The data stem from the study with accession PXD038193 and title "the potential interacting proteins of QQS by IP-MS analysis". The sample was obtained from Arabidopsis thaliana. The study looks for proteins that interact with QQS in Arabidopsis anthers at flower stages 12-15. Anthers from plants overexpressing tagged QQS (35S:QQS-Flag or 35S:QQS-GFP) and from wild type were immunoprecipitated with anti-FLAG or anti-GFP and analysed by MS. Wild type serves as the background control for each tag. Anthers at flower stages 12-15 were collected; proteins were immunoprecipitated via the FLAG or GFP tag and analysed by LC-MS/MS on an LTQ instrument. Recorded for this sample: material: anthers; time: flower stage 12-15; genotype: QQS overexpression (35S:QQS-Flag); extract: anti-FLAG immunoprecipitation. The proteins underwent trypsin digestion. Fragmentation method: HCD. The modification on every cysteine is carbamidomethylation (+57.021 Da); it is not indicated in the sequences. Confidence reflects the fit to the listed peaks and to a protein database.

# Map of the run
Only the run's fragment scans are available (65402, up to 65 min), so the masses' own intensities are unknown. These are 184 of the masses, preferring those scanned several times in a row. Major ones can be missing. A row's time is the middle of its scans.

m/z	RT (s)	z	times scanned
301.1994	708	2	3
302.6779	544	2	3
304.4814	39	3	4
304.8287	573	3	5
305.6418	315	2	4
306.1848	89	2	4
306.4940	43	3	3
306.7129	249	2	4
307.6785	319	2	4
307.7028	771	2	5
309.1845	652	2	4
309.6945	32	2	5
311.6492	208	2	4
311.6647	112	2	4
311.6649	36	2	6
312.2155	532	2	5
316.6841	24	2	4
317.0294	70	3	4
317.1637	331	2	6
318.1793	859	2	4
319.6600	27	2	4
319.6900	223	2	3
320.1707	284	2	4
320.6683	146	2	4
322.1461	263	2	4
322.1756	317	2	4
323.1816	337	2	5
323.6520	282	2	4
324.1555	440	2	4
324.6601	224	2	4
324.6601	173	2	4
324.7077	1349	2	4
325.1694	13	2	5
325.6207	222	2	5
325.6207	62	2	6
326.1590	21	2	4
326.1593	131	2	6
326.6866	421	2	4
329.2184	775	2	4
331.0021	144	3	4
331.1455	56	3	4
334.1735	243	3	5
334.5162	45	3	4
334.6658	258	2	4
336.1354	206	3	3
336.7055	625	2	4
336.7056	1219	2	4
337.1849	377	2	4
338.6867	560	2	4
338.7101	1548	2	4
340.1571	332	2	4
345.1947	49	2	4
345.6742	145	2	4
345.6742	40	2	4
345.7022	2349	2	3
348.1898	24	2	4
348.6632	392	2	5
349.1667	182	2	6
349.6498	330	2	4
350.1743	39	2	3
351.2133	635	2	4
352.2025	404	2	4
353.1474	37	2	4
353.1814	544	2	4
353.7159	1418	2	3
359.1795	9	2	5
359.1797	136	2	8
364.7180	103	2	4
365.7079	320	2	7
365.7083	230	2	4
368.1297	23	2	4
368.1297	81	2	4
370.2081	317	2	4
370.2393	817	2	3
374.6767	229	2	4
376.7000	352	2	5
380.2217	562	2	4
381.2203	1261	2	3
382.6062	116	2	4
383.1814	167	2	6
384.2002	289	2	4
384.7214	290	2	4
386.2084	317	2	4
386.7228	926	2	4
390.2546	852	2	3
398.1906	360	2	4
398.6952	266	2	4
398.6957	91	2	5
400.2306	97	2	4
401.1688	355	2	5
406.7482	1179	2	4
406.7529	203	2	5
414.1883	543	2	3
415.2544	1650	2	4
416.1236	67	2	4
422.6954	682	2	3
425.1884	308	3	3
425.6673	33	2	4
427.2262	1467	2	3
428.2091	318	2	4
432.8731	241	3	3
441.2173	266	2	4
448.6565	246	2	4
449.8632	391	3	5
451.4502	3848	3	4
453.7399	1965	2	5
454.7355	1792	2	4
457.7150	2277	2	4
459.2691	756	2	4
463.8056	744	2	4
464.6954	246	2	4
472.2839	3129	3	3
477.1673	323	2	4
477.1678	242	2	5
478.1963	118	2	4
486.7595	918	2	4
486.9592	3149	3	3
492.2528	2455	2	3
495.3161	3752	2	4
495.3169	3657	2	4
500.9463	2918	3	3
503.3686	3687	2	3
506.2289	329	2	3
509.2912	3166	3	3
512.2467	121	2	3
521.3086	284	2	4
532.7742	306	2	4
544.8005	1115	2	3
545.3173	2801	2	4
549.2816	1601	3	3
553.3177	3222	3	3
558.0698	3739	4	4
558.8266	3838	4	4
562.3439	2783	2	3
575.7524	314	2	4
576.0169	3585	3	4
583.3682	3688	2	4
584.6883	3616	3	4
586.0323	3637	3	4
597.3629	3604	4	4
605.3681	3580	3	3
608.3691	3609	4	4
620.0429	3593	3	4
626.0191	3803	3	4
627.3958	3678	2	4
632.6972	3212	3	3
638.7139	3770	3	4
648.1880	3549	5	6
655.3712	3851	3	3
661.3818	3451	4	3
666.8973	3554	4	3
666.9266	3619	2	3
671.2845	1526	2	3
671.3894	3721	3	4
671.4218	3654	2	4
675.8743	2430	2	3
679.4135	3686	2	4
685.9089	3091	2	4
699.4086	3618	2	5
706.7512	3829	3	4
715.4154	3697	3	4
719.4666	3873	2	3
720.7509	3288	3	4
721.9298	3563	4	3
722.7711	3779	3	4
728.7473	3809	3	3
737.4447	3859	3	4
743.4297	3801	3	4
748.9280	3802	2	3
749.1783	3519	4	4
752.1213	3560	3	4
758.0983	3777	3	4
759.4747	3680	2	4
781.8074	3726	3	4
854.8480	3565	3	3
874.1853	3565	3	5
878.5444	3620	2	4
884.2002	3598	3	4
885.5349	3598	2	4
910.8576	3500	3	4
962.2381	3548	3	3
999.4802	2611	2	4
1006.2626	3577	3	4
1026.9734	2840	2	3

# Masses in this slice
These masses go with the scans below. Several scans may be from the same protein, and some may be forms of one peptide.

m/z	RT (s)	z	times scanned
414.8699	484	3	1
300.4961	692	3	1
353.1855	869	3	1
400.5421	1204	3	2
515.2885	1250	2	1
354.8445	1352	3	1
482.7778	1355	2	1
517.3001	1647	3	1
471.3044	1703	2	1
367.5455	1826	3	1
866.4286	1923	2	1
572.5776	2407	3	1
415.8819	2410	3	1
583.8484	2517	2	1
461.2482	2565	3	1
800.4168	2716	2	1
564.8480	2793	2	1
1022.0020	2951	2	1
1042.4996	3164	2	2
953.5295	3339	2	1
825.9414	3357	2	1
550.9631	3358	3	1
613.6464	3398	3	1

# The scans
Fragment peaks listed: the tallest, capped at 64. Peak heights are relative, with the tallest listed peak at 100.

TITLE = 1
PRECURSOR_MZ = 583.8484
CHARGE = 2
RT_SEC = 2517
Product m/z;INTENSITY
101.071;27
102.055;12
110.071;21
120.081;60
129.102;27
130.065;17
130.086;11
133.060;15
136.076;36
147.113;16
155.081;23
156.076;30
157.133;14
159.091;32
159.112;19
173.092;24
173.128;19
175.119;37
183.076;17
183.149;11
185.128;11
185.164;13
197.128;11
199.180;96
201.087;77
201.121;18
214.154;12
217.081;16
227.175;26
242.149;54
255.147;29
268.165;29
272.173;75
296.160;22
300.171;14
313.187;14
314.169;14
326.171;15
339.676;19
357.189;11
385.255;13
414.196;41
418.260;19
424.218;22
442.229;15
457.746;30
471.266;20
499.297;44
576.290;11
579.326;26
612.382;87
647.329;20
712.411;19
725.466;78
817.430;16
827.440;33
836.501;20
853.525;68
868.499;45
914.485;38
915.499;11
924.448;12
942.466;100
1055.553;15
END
Matched peaks: imm(Q) = 101.071 | a1 = 102.055 | a2 = 173.092 | y1 = 175.119 | b2-18 = 183.076 | b2 = 201.087 | y2-17 = 255.147 | y2 = 272.173 | b3-18 = 296.160 | internal-AIQ = 313.187 | b3 = 314.169 | y3 = 385.255 | b4-18 = 424.218 | b4 = 442.229 | y4 = 499.297 | y5 = 612.382 | y6 = 725.466 | y7-17 = 836.501 | y7 = 853.525
Rank 1: EAIQIINLPR
Match confidence: almost certain, 99%
From: ABC transporter E family member 2 (ABCE2, Q8LPJ4)

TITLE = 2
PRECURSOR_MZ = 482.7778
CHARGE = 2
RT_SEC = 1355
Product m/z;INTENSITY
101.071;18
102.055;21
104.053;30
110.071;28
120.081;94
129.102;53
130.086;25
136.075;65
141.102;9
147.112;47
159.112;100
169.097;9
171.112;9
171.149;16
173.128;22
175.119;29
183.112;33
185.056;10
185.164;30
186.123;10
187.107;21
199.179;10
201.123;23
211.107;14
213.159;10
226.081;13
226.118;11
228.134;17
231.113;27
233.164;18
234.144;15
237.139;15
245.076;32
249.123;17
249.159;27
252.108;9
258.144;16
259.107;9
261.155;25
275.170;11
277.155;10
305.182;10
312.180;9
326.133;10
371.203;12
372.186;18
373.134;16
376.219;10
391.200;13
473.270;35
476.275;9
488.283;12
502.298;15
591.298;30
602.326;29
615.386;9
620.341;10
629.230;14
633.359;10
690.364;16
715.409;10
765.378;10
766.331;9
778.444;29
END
Matched peaks: imm(Q) = 101.071 | y1-18 = 129.102 | y1-17 = 130.086 | imm(Y) = 136.075 | y1 = 147.112 | a2 = 159.112 | b2-18 = 169.097 | b2 = 187.107 | y2-17 = 258.144 | y2 = 275.170 | y4 = 502.298 | y5 = 615.386 | y6 = 778.444
Rank 1: SVYINIQK
Match confidence: almost certain, 98%
From: Calcium-transporting ATPase 2, plasma membrane-type (ACA2, O81108) (or a close relative)

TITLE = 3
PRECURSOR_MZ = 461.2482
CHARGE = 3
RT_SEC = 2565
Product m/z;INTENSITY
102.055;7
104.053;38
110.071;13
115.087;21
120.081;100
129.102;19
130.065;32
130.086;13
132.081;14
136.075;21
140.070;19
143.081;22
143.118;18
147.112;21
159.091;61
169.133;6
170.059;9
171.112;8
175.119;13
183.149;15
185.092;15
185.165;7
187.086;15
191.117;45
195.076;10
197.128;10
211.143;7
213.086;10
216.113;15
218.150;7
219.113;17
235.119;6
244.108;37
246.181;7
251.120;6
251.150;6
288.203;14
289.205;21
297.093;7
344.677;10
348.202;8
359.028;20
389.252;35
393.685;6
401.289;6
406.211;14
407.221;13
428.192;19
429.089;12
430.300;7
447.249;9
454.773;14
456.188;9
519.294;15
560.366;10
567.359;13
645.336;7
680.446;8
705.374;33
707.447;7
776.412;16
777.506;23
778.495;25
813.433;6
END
Matched peaks: a1 = 102.055 | imm(M) = 104.053 | imm(H) = 110.071 | y1-18 = 129.102 | y1-17 = 130.086 | y1 = 147.112 | imm(W) = 159.091 | b2-18 = 213.086 | y2 = 218.150 | internal-PLH = 348.202 | y7^2 = 389.252 | y4 = 430.300 | y8^2 = 454.773 | b4-18 = 456.188 | y5 = 567.359 | y6 = 680.446 | y7 = 777.506
Rank 1: ETGWMPLHIVAK
Match confidence: almost certain, 99%
From: Uncharacterized protein (At2g23390, A0A178W2B7)
Another precursor seems to contribute: FAWLCVK/2 at m/z 462.24, with b2 = 219.113 | y2 = 246.181 | y3 = 406.211 | y4 = 519.294 | y5 = 705.374 | y6 = 776.412

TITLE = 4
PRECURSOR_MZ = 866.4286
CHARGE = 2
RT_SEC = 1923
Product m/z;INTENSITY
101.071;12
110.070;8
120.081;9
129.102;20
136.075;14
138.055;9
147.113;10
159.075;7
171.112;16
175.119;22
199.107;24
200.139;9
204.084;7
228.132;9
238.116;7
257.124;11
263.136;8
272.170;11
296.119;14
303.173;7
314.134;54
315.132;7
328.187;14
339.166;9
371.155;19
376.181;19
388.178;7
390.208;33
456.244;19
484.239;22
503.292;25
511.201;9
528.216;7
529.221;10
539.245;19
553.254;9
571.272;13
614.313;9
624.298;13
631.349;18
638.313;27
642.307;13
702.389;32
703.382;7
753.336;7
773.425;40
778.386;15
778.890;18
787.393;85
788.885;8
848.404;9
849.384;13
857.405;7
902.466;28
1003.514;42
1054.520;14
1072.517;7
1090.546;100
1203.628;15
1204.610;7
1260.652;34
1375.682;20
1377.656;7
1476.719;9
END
Matched peaks: imm(Q) = 101.071 | b2 = 159.075 | internal-GL = 171.112 | y1 = 175.119 | internal-PT = 199.107 | a3 = 228.132 | b3-18 = 238.116 | y2 = 303.173 | internal-PTD = 314.134 | b4-18 = 339.166 | internal-PTDG = 371.155 | y3 = 390.208 | internal-PTDGL = 484.239 | y4 = 503.292 | b6 = 529.221 | internal-PTDGLS = 571.272 | a7 = 614.313 | b7-18 = 624.298 | y5 = 631.349 | b7 = 642.307 | y6 = 702.389 | y7 = 773.425 | y15-18^2 = 778.386 | y15-18^2 13C = 778.890 | y15^2 = 787.393 | y8 = 902.466 | y9 = 1003.514 | y10 = 1090.546 | y11 = 1203.628 | y12 = 1260.652 | y13 = 1375.682 | y14 = 1476.719
Rank 1: ASPTDGLSTEAAQLSQR
Match confidence: almost certain, 99%
From: Calcium-transporting ATPase 2, plasma membrane-type (ACA2, O81108)

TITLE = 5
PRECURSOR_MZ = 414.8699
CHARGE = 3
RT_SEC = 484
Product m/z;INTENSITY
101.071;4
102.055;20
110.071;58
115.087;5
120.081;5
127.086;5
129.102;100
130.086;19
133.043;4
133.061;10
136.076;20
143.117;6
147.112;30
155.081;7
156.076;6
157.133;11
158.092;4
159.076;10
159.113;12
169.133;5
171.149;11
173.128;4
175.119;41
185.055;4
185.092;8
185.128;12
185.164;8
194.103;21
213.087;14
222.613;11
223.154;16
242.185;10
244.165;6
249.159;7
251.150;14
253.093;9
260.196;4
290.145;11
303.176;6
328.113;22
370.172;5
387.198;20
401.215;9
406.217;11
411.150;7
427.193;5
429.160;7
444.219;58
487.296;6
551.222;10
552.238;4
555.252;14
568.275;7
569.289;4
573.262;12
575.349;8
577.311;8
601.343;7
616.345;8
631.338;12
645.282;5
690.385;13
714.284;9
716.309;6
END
Matched peaks: imm(E) = 102.055 | y1-17 = 158.092 | y1 = 175.119 | y3^2 = 194.103 | y4^2 = 222.613 | b2 = 242.185 | y2 = 290.145 | internal-PDD = 328.113 | y3-17 = 370.172 | y3 = 387.198 | y4-17 = 427.193 | internal-PDDT = 429.160 | y4 = 444.219 | y5-18 = 555.252 | b5 = 569.289 | y5 = 573.262
Rank 1: LKPDDTEGPDR
Match confidence: almost certain, 98%
From: ABC transporter E family member 2 (ABCE2, Q8LPJ4)

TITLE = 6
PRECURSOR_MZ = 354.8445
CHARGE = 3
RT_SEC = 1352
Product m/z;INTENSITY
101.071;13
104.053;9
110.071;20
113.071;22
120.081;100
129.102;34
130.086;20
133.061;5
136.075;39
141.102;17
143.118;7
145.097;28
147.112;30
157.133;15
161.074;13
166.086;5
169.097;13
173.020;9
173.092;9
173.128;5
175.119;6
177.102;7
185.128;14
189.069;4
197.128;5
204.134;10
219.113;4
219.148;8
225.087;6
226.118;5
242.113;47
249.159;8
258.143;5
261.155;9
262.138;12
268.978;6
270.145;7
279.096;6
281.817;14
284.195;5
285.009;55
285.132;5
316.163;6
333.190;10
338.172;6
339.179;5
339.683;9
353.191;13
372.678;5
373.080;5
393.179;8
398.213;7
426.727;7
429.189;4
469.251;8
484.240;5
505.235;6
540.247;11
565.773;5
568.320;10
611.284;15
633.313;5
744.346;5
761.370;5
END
Matched peaks: imm(Q) = 101.071 | imm(M) = 104.053 | imm(H) = 110.071 | y1-18 = 129.102 | y1-17 = 130.086 | imm(Y) = 136.075 | a2 = 143.118 | y1 = 147.112 | y2-17 = 316.163 | y2 = 333.190 | y5-17^2 = 372.678 | y4 = 633.313 | y5-17 = 744.346 | y5 = 761.370
Rank 1: IGMQYHWK
Match confidence: almost certain, 98%
From: Uncharacterized protein (At2g23390, A0A178W2B7)
Another precursor seems to contribute: TALYDFHVAHGGK/4 at m/z 354.68, with b2 = 173.092 | y2 = 204.134 | y3 = 261.155 | y4 = 398.213 | y5 = 469.251 | y6 = 568.320

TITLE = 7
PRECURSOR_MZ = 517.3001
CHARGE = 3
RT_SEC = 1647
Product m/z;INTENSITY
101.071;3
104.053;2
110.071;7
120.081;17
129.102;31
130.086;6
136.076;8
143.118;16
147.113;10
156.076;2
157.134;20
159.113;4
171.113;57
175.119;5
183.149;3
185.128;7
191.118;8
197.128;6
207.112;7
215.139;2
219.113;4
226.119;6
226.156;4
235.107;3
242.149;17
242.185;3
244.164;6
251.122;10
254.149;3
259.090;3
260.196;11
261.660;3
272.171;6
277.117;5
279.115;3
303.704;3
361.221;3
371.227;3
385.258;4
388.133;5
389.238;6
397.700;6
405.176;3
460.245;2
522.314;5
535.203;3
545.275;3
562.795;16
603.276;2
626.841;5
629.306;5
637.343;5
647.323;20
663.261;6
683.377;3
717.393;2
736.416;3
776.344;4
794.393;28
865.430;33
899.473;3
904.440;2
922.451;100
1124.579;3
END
Matched peaks: imm(Q) = 101.071 | imm(H) = 110.071 | imm(Y) = 136.076 | a2 = 157.134 | y1 = 175.119 | b2 = 185.128 | y4^2 = 261.660 | y2 = 272.171 | y3 = 385.258 | y4 = 522.314 | y9^2 = 562.795 | y10^2 = 626.841 | y5 = 637.343 | y11^2 = 683.377 | y6 = 736.416 | y7 = 899.473 | y9 = 1124.579
Rank 1: AIIKPQYVDHIPR
Match confidence: almost certain, 99%
From: ABC transporter E family member 2 (ABCE2, Q8LPJ4)

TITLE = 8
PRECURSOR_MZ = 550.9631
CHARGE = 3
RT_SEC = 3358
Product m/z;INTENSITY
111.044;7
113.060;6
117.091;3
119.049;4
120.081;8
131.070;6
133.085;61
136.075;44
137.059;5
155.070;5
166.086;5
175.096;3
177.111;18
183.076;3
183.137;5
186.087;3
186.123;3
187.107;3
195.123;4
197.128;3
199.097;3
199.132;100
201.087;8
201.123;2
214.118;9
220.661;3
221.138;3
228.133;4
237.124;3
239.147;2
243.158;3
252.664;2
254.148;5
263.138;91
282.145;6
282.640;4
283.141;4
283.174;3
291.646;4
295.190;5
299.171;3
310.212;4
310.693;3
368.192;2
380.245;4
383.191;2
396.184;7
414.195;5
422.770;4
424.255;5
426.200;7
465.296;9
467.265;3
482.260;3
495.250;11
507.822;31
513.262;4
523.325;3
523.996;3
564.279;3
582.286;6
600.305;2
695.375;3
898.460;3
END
Matched peaks: imm(F) = 120.081 | imm(Y) = 136.075 | y1 = 166.086 | b2-18 = 183.076 | b2 = 201.087 | y2 = 263.138 | b3-18 = 282.145 | internal-LAN = 299.171 | b4-18 = 396.184 | b4 = 414.195 | y3 = 426.200 | b5-18 = 495.250 | b5 = 513.262 | b6-18 = 582.286 | b6 = 600.305 | b7-18 = 695.375 | b9 = 898.460
Rank 1: EAVNVSLANLLTYPF
Match confidence: almost certain, 99%
From: Beta carbonic anhydrase 1, chloroplastic (BCA1, P27140) (or a close relative)

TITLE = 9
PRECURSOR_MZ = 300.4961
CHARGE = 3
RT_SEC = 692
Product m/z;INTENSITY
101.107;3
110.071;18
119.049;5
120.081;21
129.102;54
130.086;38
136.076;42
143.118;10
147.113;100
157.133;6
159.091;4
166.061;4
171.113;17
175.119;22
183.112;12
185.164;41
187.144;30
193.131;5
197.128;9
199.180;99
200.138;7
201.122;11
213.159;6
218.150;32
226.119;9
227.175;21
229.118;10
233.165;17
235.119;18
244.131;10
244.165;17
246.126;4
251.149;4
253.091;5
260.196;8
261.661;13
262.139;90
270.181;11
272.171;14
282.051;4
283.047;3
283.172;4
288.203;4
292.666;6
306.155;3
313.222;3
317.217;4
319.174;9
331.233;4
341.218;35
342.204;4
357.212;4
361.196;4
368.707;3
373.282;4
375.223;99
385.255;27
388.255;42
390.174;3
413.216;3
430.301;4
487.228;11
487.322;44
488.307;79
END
Against scan 7, the neutral mass is about 650.41 Da lighter. Recurring here: that scan's y1, y2, y3 and y4^2.
Matched peaks: imm(H) = 110.071 | imm(Y) = 136.076 | y1 = 175.119 | y3^2 = 193.131 | y4^2 = 261.661 | y2 = 272.171 | y5^2 = 319.174 | y6^2 = 368.707 | y3 = 385.255
Rank 1: YVDHIPR
Match confidence: highly likely, 90%
From: ABC transporter E family member 2 (ABCE2, Q8LPJ4)

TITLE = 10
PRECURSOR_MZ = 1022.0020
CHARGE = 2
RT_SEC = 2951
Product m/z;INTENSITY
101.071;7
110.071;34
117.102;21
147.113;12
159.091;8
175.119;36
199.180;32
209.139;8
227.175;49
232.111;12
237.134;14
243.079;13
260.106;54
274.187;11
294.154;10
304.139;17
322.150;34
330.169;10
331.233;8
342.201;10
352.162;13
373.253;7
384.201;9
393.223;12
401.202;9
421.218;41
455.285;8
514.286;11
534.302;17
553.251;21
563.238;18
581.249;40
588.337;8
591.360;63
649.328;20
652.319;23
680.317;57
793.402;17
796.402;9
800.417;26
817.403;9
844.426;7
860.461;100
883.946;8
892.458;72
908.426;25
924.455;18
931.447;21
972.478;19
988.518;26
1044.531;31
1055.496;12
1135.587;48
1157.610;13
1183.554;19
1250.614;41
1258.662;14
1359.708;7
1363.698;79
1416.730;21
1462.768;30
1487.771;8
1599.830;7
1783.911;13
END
Matched peaks: imm(Q) = 101.071 | imm(H) = 110.071 | y1 = 175.119 | internal-HV-28 = 209.139 | a2 = 232.111 | internal-HV = 237.134 | b2 = 260.106 | y2 = 274.187 | internal-PSH-18 = 304.139 | internal-PSH = 322.150 | y3 = 373.253 | internal-PSHV = 421.218 | internal-PSHVL = 534.302 | a5 = 553.251 | b5-18 = 563.238 | b5 = 581.249 | y5 = 591.360 | internal-PSHVLD = 649.328 | a6 = 652.319 | b6 = 680.317 | b7 = 793.402 | y14^2 = 800.417 | y8 = 860.461 | y16-17^2 = 883.946 | y16^2 = 892.458 | b8 = 908.426 | y17^2 = 972.478 | y9 = 988.518 | b9 = 1055.496 | y10 = 1135.587 | b10 = 1183.554 | y11 = 1250.614 | y12 = 1363.698 | y13 = 1462.768 | y14 = 1599.830 | y16 = 1783.911
Rank 1: VCPSHVLDFQPGDAFVVR
Match confidence: highly likely, 90%
From: Beta carbonic anhydrase 1, chloroplastic (BCA1, P27140)

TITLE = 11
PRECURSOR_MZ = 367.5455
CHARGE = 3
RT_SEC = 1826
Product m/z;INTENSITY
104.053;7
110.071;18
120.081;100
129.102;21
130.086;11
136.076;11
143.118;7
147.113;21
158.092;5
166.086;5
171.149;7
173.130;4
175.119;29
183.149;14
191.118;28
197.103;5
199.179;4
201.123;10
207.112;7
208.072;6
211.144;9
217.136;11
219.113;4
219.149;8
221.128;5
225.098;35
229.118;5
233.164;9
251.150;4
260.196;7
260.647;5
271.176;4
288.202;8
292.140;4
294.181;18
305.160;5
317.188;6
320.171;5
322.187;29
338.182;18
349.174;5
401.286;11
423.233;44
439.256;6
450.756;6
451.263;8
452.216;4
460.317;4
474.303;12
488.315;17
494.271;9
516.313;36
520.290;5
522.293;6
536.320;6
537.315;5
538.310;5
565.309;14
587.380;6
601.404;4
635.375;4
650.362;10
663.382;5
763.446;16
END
Matched peaks: imm(H) = 110.071 | imm(F) = 120.081 | y1-17 = 158.092 | a2 = 173.130 | y1 = 175.119 | internal-SH-28 = 197.103 | b2 = 201.123 | internal-SH = 225.098 | internal-HL = 251.150 | y2-17 = 305.160 | b3-18 = 320.171 | y2 = 322.187 | b3 = 338.182 | y3 = 423.233 | y7^2 = 450.756 | b4 = 451.263 | y8^2 = 494.271 | y4 = 536.320 | a5 = 537.315 | b5 = 565.309 | y5 = 650.362 | y6 = 763.446
Rank 1: LSHLNITFR
Match confidence: almost certain, 99%
From: ABC transporter E family member 2 (ABCE2, Q8LPJ4) (or a close relative)

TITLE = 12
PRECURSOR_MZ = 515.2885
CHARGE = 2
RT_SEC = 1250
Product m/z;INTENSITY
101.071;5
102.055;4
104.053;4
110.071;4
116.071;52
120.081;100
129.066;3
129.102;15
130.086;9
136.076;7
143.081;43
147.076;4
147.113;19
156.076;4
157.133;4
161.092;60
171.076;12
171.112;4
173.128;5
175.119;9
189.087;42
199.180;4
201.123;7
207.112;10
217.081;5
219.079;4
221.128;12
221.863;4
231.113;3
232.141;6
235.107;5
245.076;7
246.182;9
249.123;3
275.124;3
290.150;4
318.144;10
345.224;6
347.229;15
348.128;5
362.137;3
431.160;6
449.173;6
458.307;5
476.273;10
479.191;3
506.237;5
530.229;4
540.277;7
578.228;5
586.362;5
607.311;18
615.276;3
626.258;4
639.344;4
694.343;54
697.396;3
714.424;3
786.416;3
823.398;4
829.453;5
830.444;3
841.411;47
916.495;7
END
Matched peaks: imm(Q) = 101.071 | a2 = 173.128 | y1 = 175.119 | b2 = 201.123 | y2 = 232.141 | y3 = 345.224 | y4 = 458.307 | y5 = 586.362 | y6-17 = 697.396 | y6 = 714.424 | y7 = 829.453 | y8 = 916.495
Rank 1: LSDQQILGR
Match confidence: highly likely, 90%
From: Replication factor C subunit 2 (RFC2, Q9CAM7)
Another precursor seems to contribute: STFSMETVK/2 at m/z 515.25, with y1 = 147.113 | b2 = 189.087 | y2 = 246.182 | y3 = 347.229 | y4 = 476.273 | y5 = 607.311 | y6 = 694.343 | y7 = 841.411

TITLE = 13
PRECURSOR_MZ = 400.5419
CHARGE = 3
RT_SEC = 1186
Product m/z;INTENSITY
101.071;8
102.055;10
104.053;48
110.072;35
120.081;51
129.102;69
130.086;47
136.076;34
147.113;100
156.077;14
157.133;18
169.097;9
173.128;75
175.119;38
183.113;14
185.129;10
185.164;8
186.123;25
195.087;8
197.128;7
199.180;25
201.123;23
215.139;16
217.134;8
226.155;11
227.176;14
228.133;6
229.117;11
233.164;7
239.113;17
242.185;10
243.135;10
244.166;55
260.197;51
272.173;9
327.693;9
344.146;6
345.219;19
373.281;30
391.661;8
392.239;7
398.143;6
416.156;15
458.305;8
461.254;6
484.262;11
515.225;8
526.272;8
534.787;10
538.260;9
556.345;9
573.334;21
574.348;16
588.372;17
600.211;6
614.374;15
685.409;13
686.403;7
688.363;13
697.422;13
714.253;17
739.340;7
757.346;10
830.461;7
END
Matched peaks: imm(M) = 104.053 | imm(H) = 110.072 | y1-18 = 129.102 | y1-17 = 130.086 | y1 = 147.113 | y2-18 = 242.185 | y2 = 260.197 | y3 = 373.281 | y8^2 = 484.262 | y9-17^2 = 526.272 | y9^2 = 534.787 | b5 = 600.211 | y6-18 = 697.422 | b6 = 714.253 | y7 = 830.461
Rank 1: MTHDDNLLLK
Match confidence: almost certain, 99%
From: AP-4 complex subunit epsilon (At1g31730, Q8L7A9)

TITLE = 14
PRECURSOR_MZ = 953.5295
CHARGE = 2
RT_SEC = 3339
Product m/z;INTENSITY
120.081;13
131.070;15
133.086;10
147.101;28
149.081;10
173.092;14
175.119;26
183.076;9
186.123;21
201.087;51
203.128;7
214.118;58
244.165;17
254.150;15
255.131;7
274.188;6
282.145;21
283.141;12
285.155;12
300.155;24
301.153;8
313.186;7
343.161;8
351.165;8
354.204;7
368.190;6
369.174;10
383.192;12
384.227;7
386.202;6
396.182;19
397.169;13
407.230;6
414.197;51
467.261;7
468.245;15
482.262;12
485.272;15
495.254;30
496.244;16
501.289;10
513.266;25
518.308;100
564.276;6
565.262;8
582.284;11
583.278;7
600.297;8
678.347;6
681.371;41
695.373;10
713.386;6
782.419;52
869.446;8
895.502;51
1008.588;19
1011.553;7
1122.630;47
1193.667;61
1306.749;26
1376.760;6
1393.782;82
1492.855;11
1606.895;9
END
Against scan 8, this peptide measures about 255.18 Da heavier. Shared peaks include that scan's b2, b4, b5 and b6. Moved by the same mass: scan 8's y2 to 518.308 (y4 here), y3 to 681.371 (y5 here).
Matched peaks: imm(F) = 120.081 | a2 = 173.092 | y1 = 175.119 | b2-18 = 183.076 | internal-VN-28 = 186.123 | b2 = 201.087 | internal-VN = 214.118 | y2 = 274.188 | b3-18 = 282.145 | internal-NVS-18 = 283.141 | internal-AVN = 285.155 | b3 = 300.155 | internal-NVS = 301.153 | internal-VNV = 313.186 | internal-AVNV = 384.227 | a4 = 386.202 | b4-17 = 397.169 | b4 = 414.197 | a5 = 485.272 | b5-18 = 495.254 | b5-17 = 496.244 | b5 = 513.266 | y4 = 518.308 | b6-18 = 582.284 | b6-17 = 583.278 | b6 = 600.297 | y5 = 681.371 | b7-18 = 695.373 | b7 = 713.386 | y6 = 782.419 | y7 = 895.502 | y8 = 1008.588 | b10 = 1011.553 | y9 = 1122.630 | y10 = 1193.667 | y11 = 1306.749 | y12-17 = 1376.760 | y12 = 1393.782 | y13 = 1492.855 | y14 = 1606.895
Rank 1: EAVNVSLANLLTYPFVR
Match confidence: almost certain, 99%
From: Beta carbonic anhydrase 1, chloroplastic (BCA1, P27140) (or a close relative)

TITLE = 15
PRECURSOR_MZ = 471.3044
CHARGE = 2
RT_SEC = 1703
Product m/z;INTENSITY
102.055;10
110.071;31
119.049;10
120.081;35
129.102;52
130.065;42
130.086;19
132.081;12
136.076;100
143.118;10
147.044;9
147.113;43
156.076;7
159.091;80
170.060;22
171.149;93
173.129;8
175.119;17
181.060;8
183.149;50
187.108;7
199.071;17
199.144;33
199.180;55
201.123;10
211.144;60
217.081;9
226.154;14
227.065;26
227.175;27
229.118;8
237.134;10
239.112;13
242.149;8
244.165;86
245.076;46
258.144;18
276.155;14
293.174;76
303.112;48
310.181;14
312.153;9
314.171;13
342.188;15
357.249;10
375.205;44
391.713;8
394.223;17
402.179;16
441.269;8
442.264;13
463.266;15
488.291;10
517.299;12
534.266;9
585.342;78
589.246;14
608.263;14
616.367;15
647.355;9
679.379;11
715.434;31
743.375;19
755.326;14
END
Matched peaks: imm(E) = 102.055 | y1-18 = 129.102 | y1-17 = 130.086 | y1 = 147.113 | a2 = 199.180 | b2 = 227.175 | y2-17 = 258.144 | y4 = 517.299 | y5 = 616.367 | y6 = 715.434
Rank 1: IIVVLEQK
Match confidence: about even, 40%
Alternative assignments: LLVVVAAEK, less likely, 35%
The evidence is split between these peptides.

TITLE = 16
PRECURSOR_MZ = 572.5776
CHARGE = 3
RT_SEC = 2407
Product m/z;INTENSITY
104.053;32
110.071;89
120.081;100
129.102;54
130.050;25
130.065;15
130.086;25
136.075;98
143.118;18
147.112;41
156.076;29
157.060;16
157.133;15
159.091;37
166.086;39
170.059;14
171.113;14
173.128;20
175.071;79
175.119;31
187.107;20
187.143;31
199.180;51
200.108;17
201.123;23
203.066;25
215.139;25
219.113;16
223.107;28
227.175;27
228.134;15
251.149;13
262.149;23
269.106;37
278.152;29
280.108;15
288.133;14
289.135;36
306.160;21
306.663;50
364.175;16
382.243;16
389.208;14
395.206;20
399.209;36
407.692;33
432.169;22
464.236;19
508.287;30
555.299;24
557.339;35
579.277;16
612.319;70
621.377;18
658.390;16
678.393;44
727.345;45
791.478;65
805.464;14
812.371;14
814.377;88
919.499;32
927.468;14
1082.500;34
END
Matched peaks: imm(M) = 104.053 | imm(H) = 110.071 | imm(F) = 120.081 | y1-18 = 129.102 | y1-17 = 130.086 | imm(Y) = 136.075 | y1 = 147.112 | a2 = 175.071 | b2 = 203.066 | y2 = 278.152 | internal-YMH = 432.169 | y5 = 579.277 | y9 = 1082.500
Rank 1: DSYMHPQFMSDVMK
Match confidence: more likely than not, 75%
From: ABC transporter E family member 2 (ABCE2, Q8LPJ4), if the peptide is right

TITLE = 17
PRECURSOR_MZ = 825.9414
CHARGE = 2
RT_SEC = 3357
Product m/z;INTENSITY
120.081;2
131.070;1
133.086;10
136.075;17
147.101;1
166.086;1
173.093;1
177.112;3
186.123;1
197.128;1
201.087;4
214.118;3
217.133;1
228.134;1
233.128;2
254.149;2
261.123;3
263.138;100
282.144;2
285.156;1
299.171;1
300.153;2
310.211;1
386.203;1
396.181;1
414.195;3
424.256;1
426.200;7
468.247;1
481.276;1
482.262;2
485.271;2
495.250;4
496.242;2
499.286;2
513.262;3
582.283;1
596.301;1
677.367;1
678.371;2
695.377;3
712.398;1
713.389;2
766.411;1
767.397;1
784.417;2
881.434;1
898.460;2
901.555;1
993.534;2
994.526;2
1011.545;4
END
The same neutral mass as scan 8, at another charge and at about the same time. Recurring here: that scan's b2, b4, b5, b9, y1, y2 and y3.
Matched peaks: imm(F) = 120.081 | imm(Y) = 136.075 | y1 = 166.086 | a2 = 173.093 | internal-VN-28 = 186.123 | b2 = 201.087 | internal-VN = 214.118 | internal-NL = 228.134 | internal-YP-28 = 233.128 | internal-YP = 261.123 | y2 = 263.138 | b3-18 = 282.144 | internal-AVN = 285.156 | internal-LAN = 299.171 | b3 = 300.153 | a4 = 386.203 | b4 = 414.195 | y3 = 426.200 | a5 = 485.271 | b5-18 = 495.250 | b5-17 = 496.242 | b5 = 513.262 | b6-18 = 582.283 | b7-18 = 695.377 | b8-18 = 766.411 | b8-17 = 767.397 | b8 = 784.417 | b9-17 = 881.434 | b9 = 898.460 | b10-18 = 993.534 | b10-17 = 994.526 | b10 = 1011.545
Rank 1: EAVNVSLANLLTYPF
Match confidence: almost certain, 99%
From: Beta carbonic anhydrase 1, chloroplastic (BCA1, P27140) (or a close relative)

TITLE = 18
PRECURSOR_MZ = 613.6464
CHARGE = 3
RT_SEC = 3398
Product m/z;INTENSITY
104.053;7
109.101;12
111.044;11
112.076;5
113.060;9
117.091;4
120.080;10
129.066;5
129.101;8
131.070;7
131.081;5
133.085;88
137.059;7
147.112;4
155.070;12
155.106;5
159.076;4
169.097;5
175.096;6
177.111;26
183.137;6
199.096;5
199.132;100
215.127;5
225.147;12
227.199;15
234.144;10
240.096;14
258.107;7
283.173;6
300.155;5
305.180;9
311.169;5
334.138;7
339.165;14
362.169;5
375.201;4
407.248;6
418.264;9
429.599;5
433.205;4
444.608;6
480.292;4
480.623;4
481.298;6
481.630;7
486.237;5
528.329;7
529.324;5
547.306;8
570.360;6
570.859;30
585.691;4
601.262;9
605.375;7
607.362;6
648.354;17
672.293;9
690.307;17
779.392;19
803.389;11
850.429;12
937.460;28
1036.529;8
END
Matched peaks: imm(M) = 104.053 | imm(F) = 120.080 | y1-18 = 129.101 | y1 = 147.112 | y2 = 234.144 | b2-18 = 240.096 | b2 = 258.107 | internal-DAI = 300.155 | y3 = 305.180 | internal-FDA = 334.138 | b3-18 = 339.165 | internal-VFD = 362.169 | internal-QVF = 375.201 | y4 = 418.264 | internal-VFDA = 433.205 | b4-18 = 486.237 | y5 = 547.306 | b5-18 = 601.262 | y6 = 648.354 | b6-18 = 672.293 | b6 = 690.307 | y7 = 779.392 | b7 = 803.389 | y8 = 850.429 | y9 = 937.460 | y10 = 1036.529
Rank 1: EQVFDAIVSAMTELASK
Match confidence: almost certain, 99%
From: Uncharacterized protein (At2g23390, A0A178W2B7)

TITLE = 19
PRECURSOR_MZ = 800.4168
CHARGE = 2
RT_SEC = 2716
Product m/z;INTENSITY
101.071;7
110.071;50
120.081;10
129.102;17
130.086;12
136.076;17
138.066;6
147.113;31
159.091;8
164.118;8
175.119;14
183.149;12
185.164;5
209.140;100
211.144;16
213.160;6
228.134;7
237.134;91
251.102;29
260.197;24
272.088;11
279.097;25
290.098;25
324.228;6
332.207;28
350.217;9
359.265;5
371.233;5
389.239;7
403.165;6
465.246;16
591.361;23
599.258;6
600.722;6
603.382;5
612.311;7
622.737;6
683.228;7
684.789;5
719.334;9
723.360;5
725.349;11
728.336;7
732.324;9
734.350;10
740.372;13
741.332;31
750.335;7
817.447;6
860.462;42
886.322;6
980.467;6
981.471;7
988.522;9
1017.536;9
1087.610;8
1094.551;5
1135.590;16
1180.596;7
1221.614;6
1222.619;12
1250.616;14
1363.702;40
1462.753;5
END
Against scan 10, this peptide measures about 443.17 Da lighter. Recurring here: scan 10's y1, y5, y8, y9, y10, y11 and y12. Moved by the same mass: scan 10's b8 to 465.246 (b4 here), b9 to 612.311 (b5 here), b10 to 740.372 (b6 here).
Matched peaks: imm(Q) = 101.071 | imm(H) = 110.071 | imm(F) = 120.081 | y1 = 175.119 | internal-VL-28 = 185.164 | a2 = 209.140 | internal-VL = 213.160 | b2 = 237.134 | b3-18 = 332.207 | b3 = 350.217 | b4 = 465.246 | y5 = 591.361 | b5 = 612.311 | b6 = 740.372 | y8 = 860.462 | y9 = 988.522 | y10 = 1135.590 | y11 = 1250.616 | y12 = 1363.702
Rank 1: HVLDFQPGDAFVVR
Match confidence: almost certain, 99%
From: Beta carbonic anhydrase 1, chloroplastic (BCA1, P27140)

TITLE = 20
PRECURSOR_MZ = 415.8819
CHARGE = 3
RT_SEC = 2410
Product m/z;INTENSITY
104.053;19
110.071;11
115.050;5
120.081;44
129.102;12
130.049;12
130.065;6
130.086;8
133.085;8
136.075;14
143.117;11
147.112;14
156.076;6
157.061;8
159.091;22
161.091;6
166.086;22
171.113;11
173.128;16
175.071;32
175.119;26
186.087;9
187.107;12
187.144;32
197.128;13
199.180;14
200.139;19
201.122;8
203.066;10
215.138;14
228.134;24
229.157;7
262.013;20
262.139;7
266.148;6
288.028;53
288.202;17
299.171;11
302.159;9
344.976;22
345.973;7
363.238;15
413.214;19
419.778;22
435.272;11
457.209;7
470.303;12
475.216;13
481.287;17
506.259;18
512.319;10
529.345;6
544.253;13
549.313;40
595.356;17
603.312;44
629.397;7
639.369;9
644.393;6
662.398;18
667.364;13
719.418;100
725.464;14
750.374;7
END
Matched peaks: imm(M) = 104.053 | imm(F) = 120.081 | y1-18 = 129.102 | y1-17 = 130.086 | y1 = 147.112 | a2 = 200.139 | b2 = 228.134 | y2 = 262.139 | b3 = 299.171 | y5^2 = 302.159 | b4 = 413.214 | internal-PPFD = 457.209 | y4 = 506.259 | b5 = 544.253 | y5 = 603.312
Rank 1: NIANMVPPFDK
Match confidence: almost certain, 99%
From: Beta carbonic anhydrase 1, chloroplastic (BCA1, P27140) (or a close relative)

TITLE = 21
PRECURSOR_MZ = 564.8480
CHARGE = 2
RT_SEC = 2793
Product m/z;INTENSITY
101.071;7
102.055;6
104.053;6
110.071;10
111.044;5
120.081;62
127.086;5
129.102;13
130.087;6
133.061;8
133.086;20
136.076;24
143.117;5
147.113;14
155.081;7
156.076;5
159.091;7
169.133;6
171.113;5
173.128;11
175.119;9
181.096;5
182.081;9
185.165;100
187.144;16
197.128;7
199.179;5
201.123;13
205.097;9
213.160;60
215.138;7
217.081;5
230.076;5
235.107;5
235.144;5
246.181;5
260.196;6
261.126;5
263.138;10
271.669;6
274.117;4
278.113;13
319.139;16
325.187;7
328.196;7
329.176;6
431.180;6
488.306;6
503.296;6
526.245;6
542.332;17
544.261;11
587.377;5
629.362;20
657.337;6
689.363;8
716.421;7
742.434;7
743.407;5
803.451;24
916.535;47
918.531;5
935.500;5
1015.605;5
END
Matched peaks: imm(E) = 102.055 | y1-18 = 129.102 | y1-17 = 130.087 | y1 = 147.113 | a2 = 185.165 | b2 = 213.160 | y2 = 260.196 | internal-SEVD = 431.180 | y4 = 488.306 | y5 = 587.377 | y6 = 716.421 | y7 = 803.451 | y8 = 916.535 | y9 = 1015.605
Rank 1: IVLSEVDILK
Match confidence: almost certain, 99%
From: AP-4 complex subunit epsilon (At1g31730, Q8L7A9)

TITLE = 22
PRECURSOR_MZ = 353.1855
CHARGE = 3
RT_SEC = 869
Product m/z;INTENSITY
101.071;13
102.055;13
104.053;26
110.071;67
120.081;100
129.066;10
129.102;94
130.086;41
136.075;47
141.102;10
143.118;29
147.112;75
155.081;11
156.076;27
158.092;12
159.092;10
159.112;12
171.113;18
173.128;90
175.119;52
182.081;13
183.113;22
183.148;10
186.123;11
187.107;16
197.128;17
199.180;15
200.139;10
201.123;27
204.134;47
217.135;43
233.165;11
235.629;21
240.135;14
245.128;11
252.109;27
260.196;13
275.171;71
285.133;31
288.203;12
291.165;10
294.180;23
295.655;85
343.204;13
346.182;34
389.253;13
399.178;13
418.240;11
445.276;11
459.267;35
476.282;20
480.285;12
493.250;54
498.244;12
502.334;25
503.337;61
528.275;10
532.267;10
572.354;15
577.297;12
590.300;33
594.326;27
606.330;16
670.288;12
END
Matched peaks: imm(H) = 110.071 | imm(F) = 120.081 | y1-18 = 129.102 | y1-17 = 130.086 | y1 = 147.112 | y2-18 = 186.123 | y2-17 = 187.107 | y2 = 204.134 | internal-HGG = 252.109 | y3 = 275.171 | b2 = 285.133 | b4 = 399.178 | y5 = 445.276 | b5 = 498.244 | b7 = 670.288
Rank 1: FHGGVDGLAGK
Match confidence: almost certain, 99%
From: Calcium-transporting ATPase 2, plasma membrane-type (ACA2, O81108)

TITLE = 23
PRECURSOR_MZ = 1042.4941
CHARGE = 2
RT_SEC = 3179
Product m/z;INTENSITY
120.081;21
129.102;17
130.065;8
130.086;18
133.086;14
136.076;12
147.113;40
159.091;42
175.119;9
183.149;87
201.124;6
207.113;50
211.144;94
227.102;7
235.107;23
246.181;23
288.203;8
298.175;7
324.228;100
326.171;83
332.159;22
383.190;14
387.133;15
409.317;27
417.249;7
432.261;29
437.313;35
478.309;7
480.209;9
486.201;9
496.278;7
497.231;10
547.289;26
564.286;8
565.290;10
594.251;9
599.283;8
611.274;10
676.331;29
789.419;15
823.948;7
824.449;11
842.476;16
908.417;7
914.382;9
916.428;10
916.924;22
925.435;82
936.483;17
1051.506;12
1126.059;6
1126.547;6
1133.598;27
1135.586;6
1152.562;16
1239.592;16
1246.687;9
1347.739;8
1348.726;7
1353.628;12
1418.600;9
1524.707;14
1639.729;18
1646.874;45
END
Matched peaks: imm(F) = 120.081 | y1-18 = 129.102 | y1-17 = 130.086 | y1 = 147.113 | imm(W) = 159.091 | internal-PL-28 = 183.149 | a2 = 207.113 | internal-PL = 211.144 | b2 = 235.107 | y2 = 246.181 | internal-PLD = 326.171 | b3 = 332.159 | internal-PLDG = 383.190 | y3 = 432.261 | y4 = 547.289 | b6-18 = 599.283 | internal-PLDGNN = 611.274 | y5 = 676.331 | y6 = 789.419 | y16-18^2 = 916.428 | y16-17^2 = 916.924 | y16^2 = 925.435 | y7 = 936.483 | y8 = 1051.506 | y9 = 1152.562 | y10 = 1239.592 | y11 = 1353.628 | y13 = 1524.707 | y14 = 1639.729
Rank 1: SFPLDGNNSTDFIEDWVK
Match confidence: highly likely, 90%
From: Beta carbonic anhydrase 1, chloroplastic (BCA1, P27140) (or a close relative)

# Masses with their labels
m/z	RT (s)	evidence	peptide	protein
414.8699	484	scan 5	LKPDDTEGPDR	ABCE2
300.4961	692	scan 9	YVDHIPR	ABCE2
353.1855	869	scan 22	FHGGVDGLAGK	ACA2
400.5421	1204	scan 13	MTHDDNLLLK	At1g31730
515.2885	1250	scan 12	LSDQQILGR	RFC2
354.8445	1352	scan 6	IGMQYHWK	Uncharacterized protein (A0A178W2B7)
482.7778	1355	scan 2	SVYINIQK	ACA2 (or a close relative)
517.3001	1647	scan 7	AIIKPQYVDHIPR	ABCE2
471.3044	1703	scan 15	IIVVLEQK (only a guess)	-
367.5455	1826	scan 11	LSHLNITFR	ABCE2 (or a close relative)
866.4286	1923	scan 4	ASPTDGLSTEAAQLSQR	ACA2
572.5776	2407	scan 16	DSYMHPQFMSDVMK (uncertain)	ABCE2, if the peptide is right
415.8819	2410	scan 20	NIANMVPPFDK	BCA1 (or a close relative)
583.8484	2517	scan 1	EAIQIINLPR	ABCE2
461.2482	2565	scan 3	ETGWMPLHIVAK	Uncharacterized protein (A0A178W2B7)
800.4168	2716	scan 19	HVLDFQPGDAFVVR	BCA1
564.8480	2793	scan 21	IVLSEVDILK	At1g31730
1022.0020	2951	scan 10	VCPSHVLDFQPGDAFVVR	BCA1
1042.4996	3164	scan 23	SFPLDGNNSTDFIEDWVK	BCA1 (or a close relative)
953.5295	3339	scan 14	EAVNVSLANLLTYPFVR	BCA1 (or a close relative)
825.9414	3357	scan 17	EAVNVSLANLLTYPF	BCA1 (or a close relative)
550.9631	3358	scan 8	EAVNVSLANLLTYPF	BCA1 (or a close relative)
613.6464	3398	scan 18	EQVFDAIVSAMTELASK	Uncharacterized protein (A0A178W2B7)

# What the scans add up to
- Scans 1, 5, 7, 9 and 11: 5 peptides of ABC transporter E family member 2 (ABCE2, Q8LPJ4). These scans cover residues 68-77, 166-178, 398-408 and 565-573 of its 605 residues. 1 of the peptides could also come from a close relative. Scan 16 may belong here too.
- Scans 2, 4 and 22: 3 peptides of Calcium-transporting ATPase 2, plasma membrane-type (ACA2, O81108). These scans cover residues 115-125, 128-144 and 805-812 of its 1014 residues. 1 of the peptides could also come from a close relative.
- Scans 3, 6 and 18: 3 peptides of Uncharacterized protein (At2g23390, A0A178W2B7). These scans cover residues 132-143, 209-225 and 253-260 of its 469 residues.
- Scans 8, 10, 14, 17, 19, 20 and 23: 6 peptides of Beta carbonic anhydrase 1, chloroplastic (BCA1, P27140). These scans cover residues 172-200, 238-255 and 283-299 of its 347 residues. 4 of the peptides could also come from a close relative.
- Scans 13 and 21: 2 peptides of AP-4 complex subunit epsilon (At1g31730, Q8L7A9). These scans cover residues 44-53 and 93-102 of its 938 residues.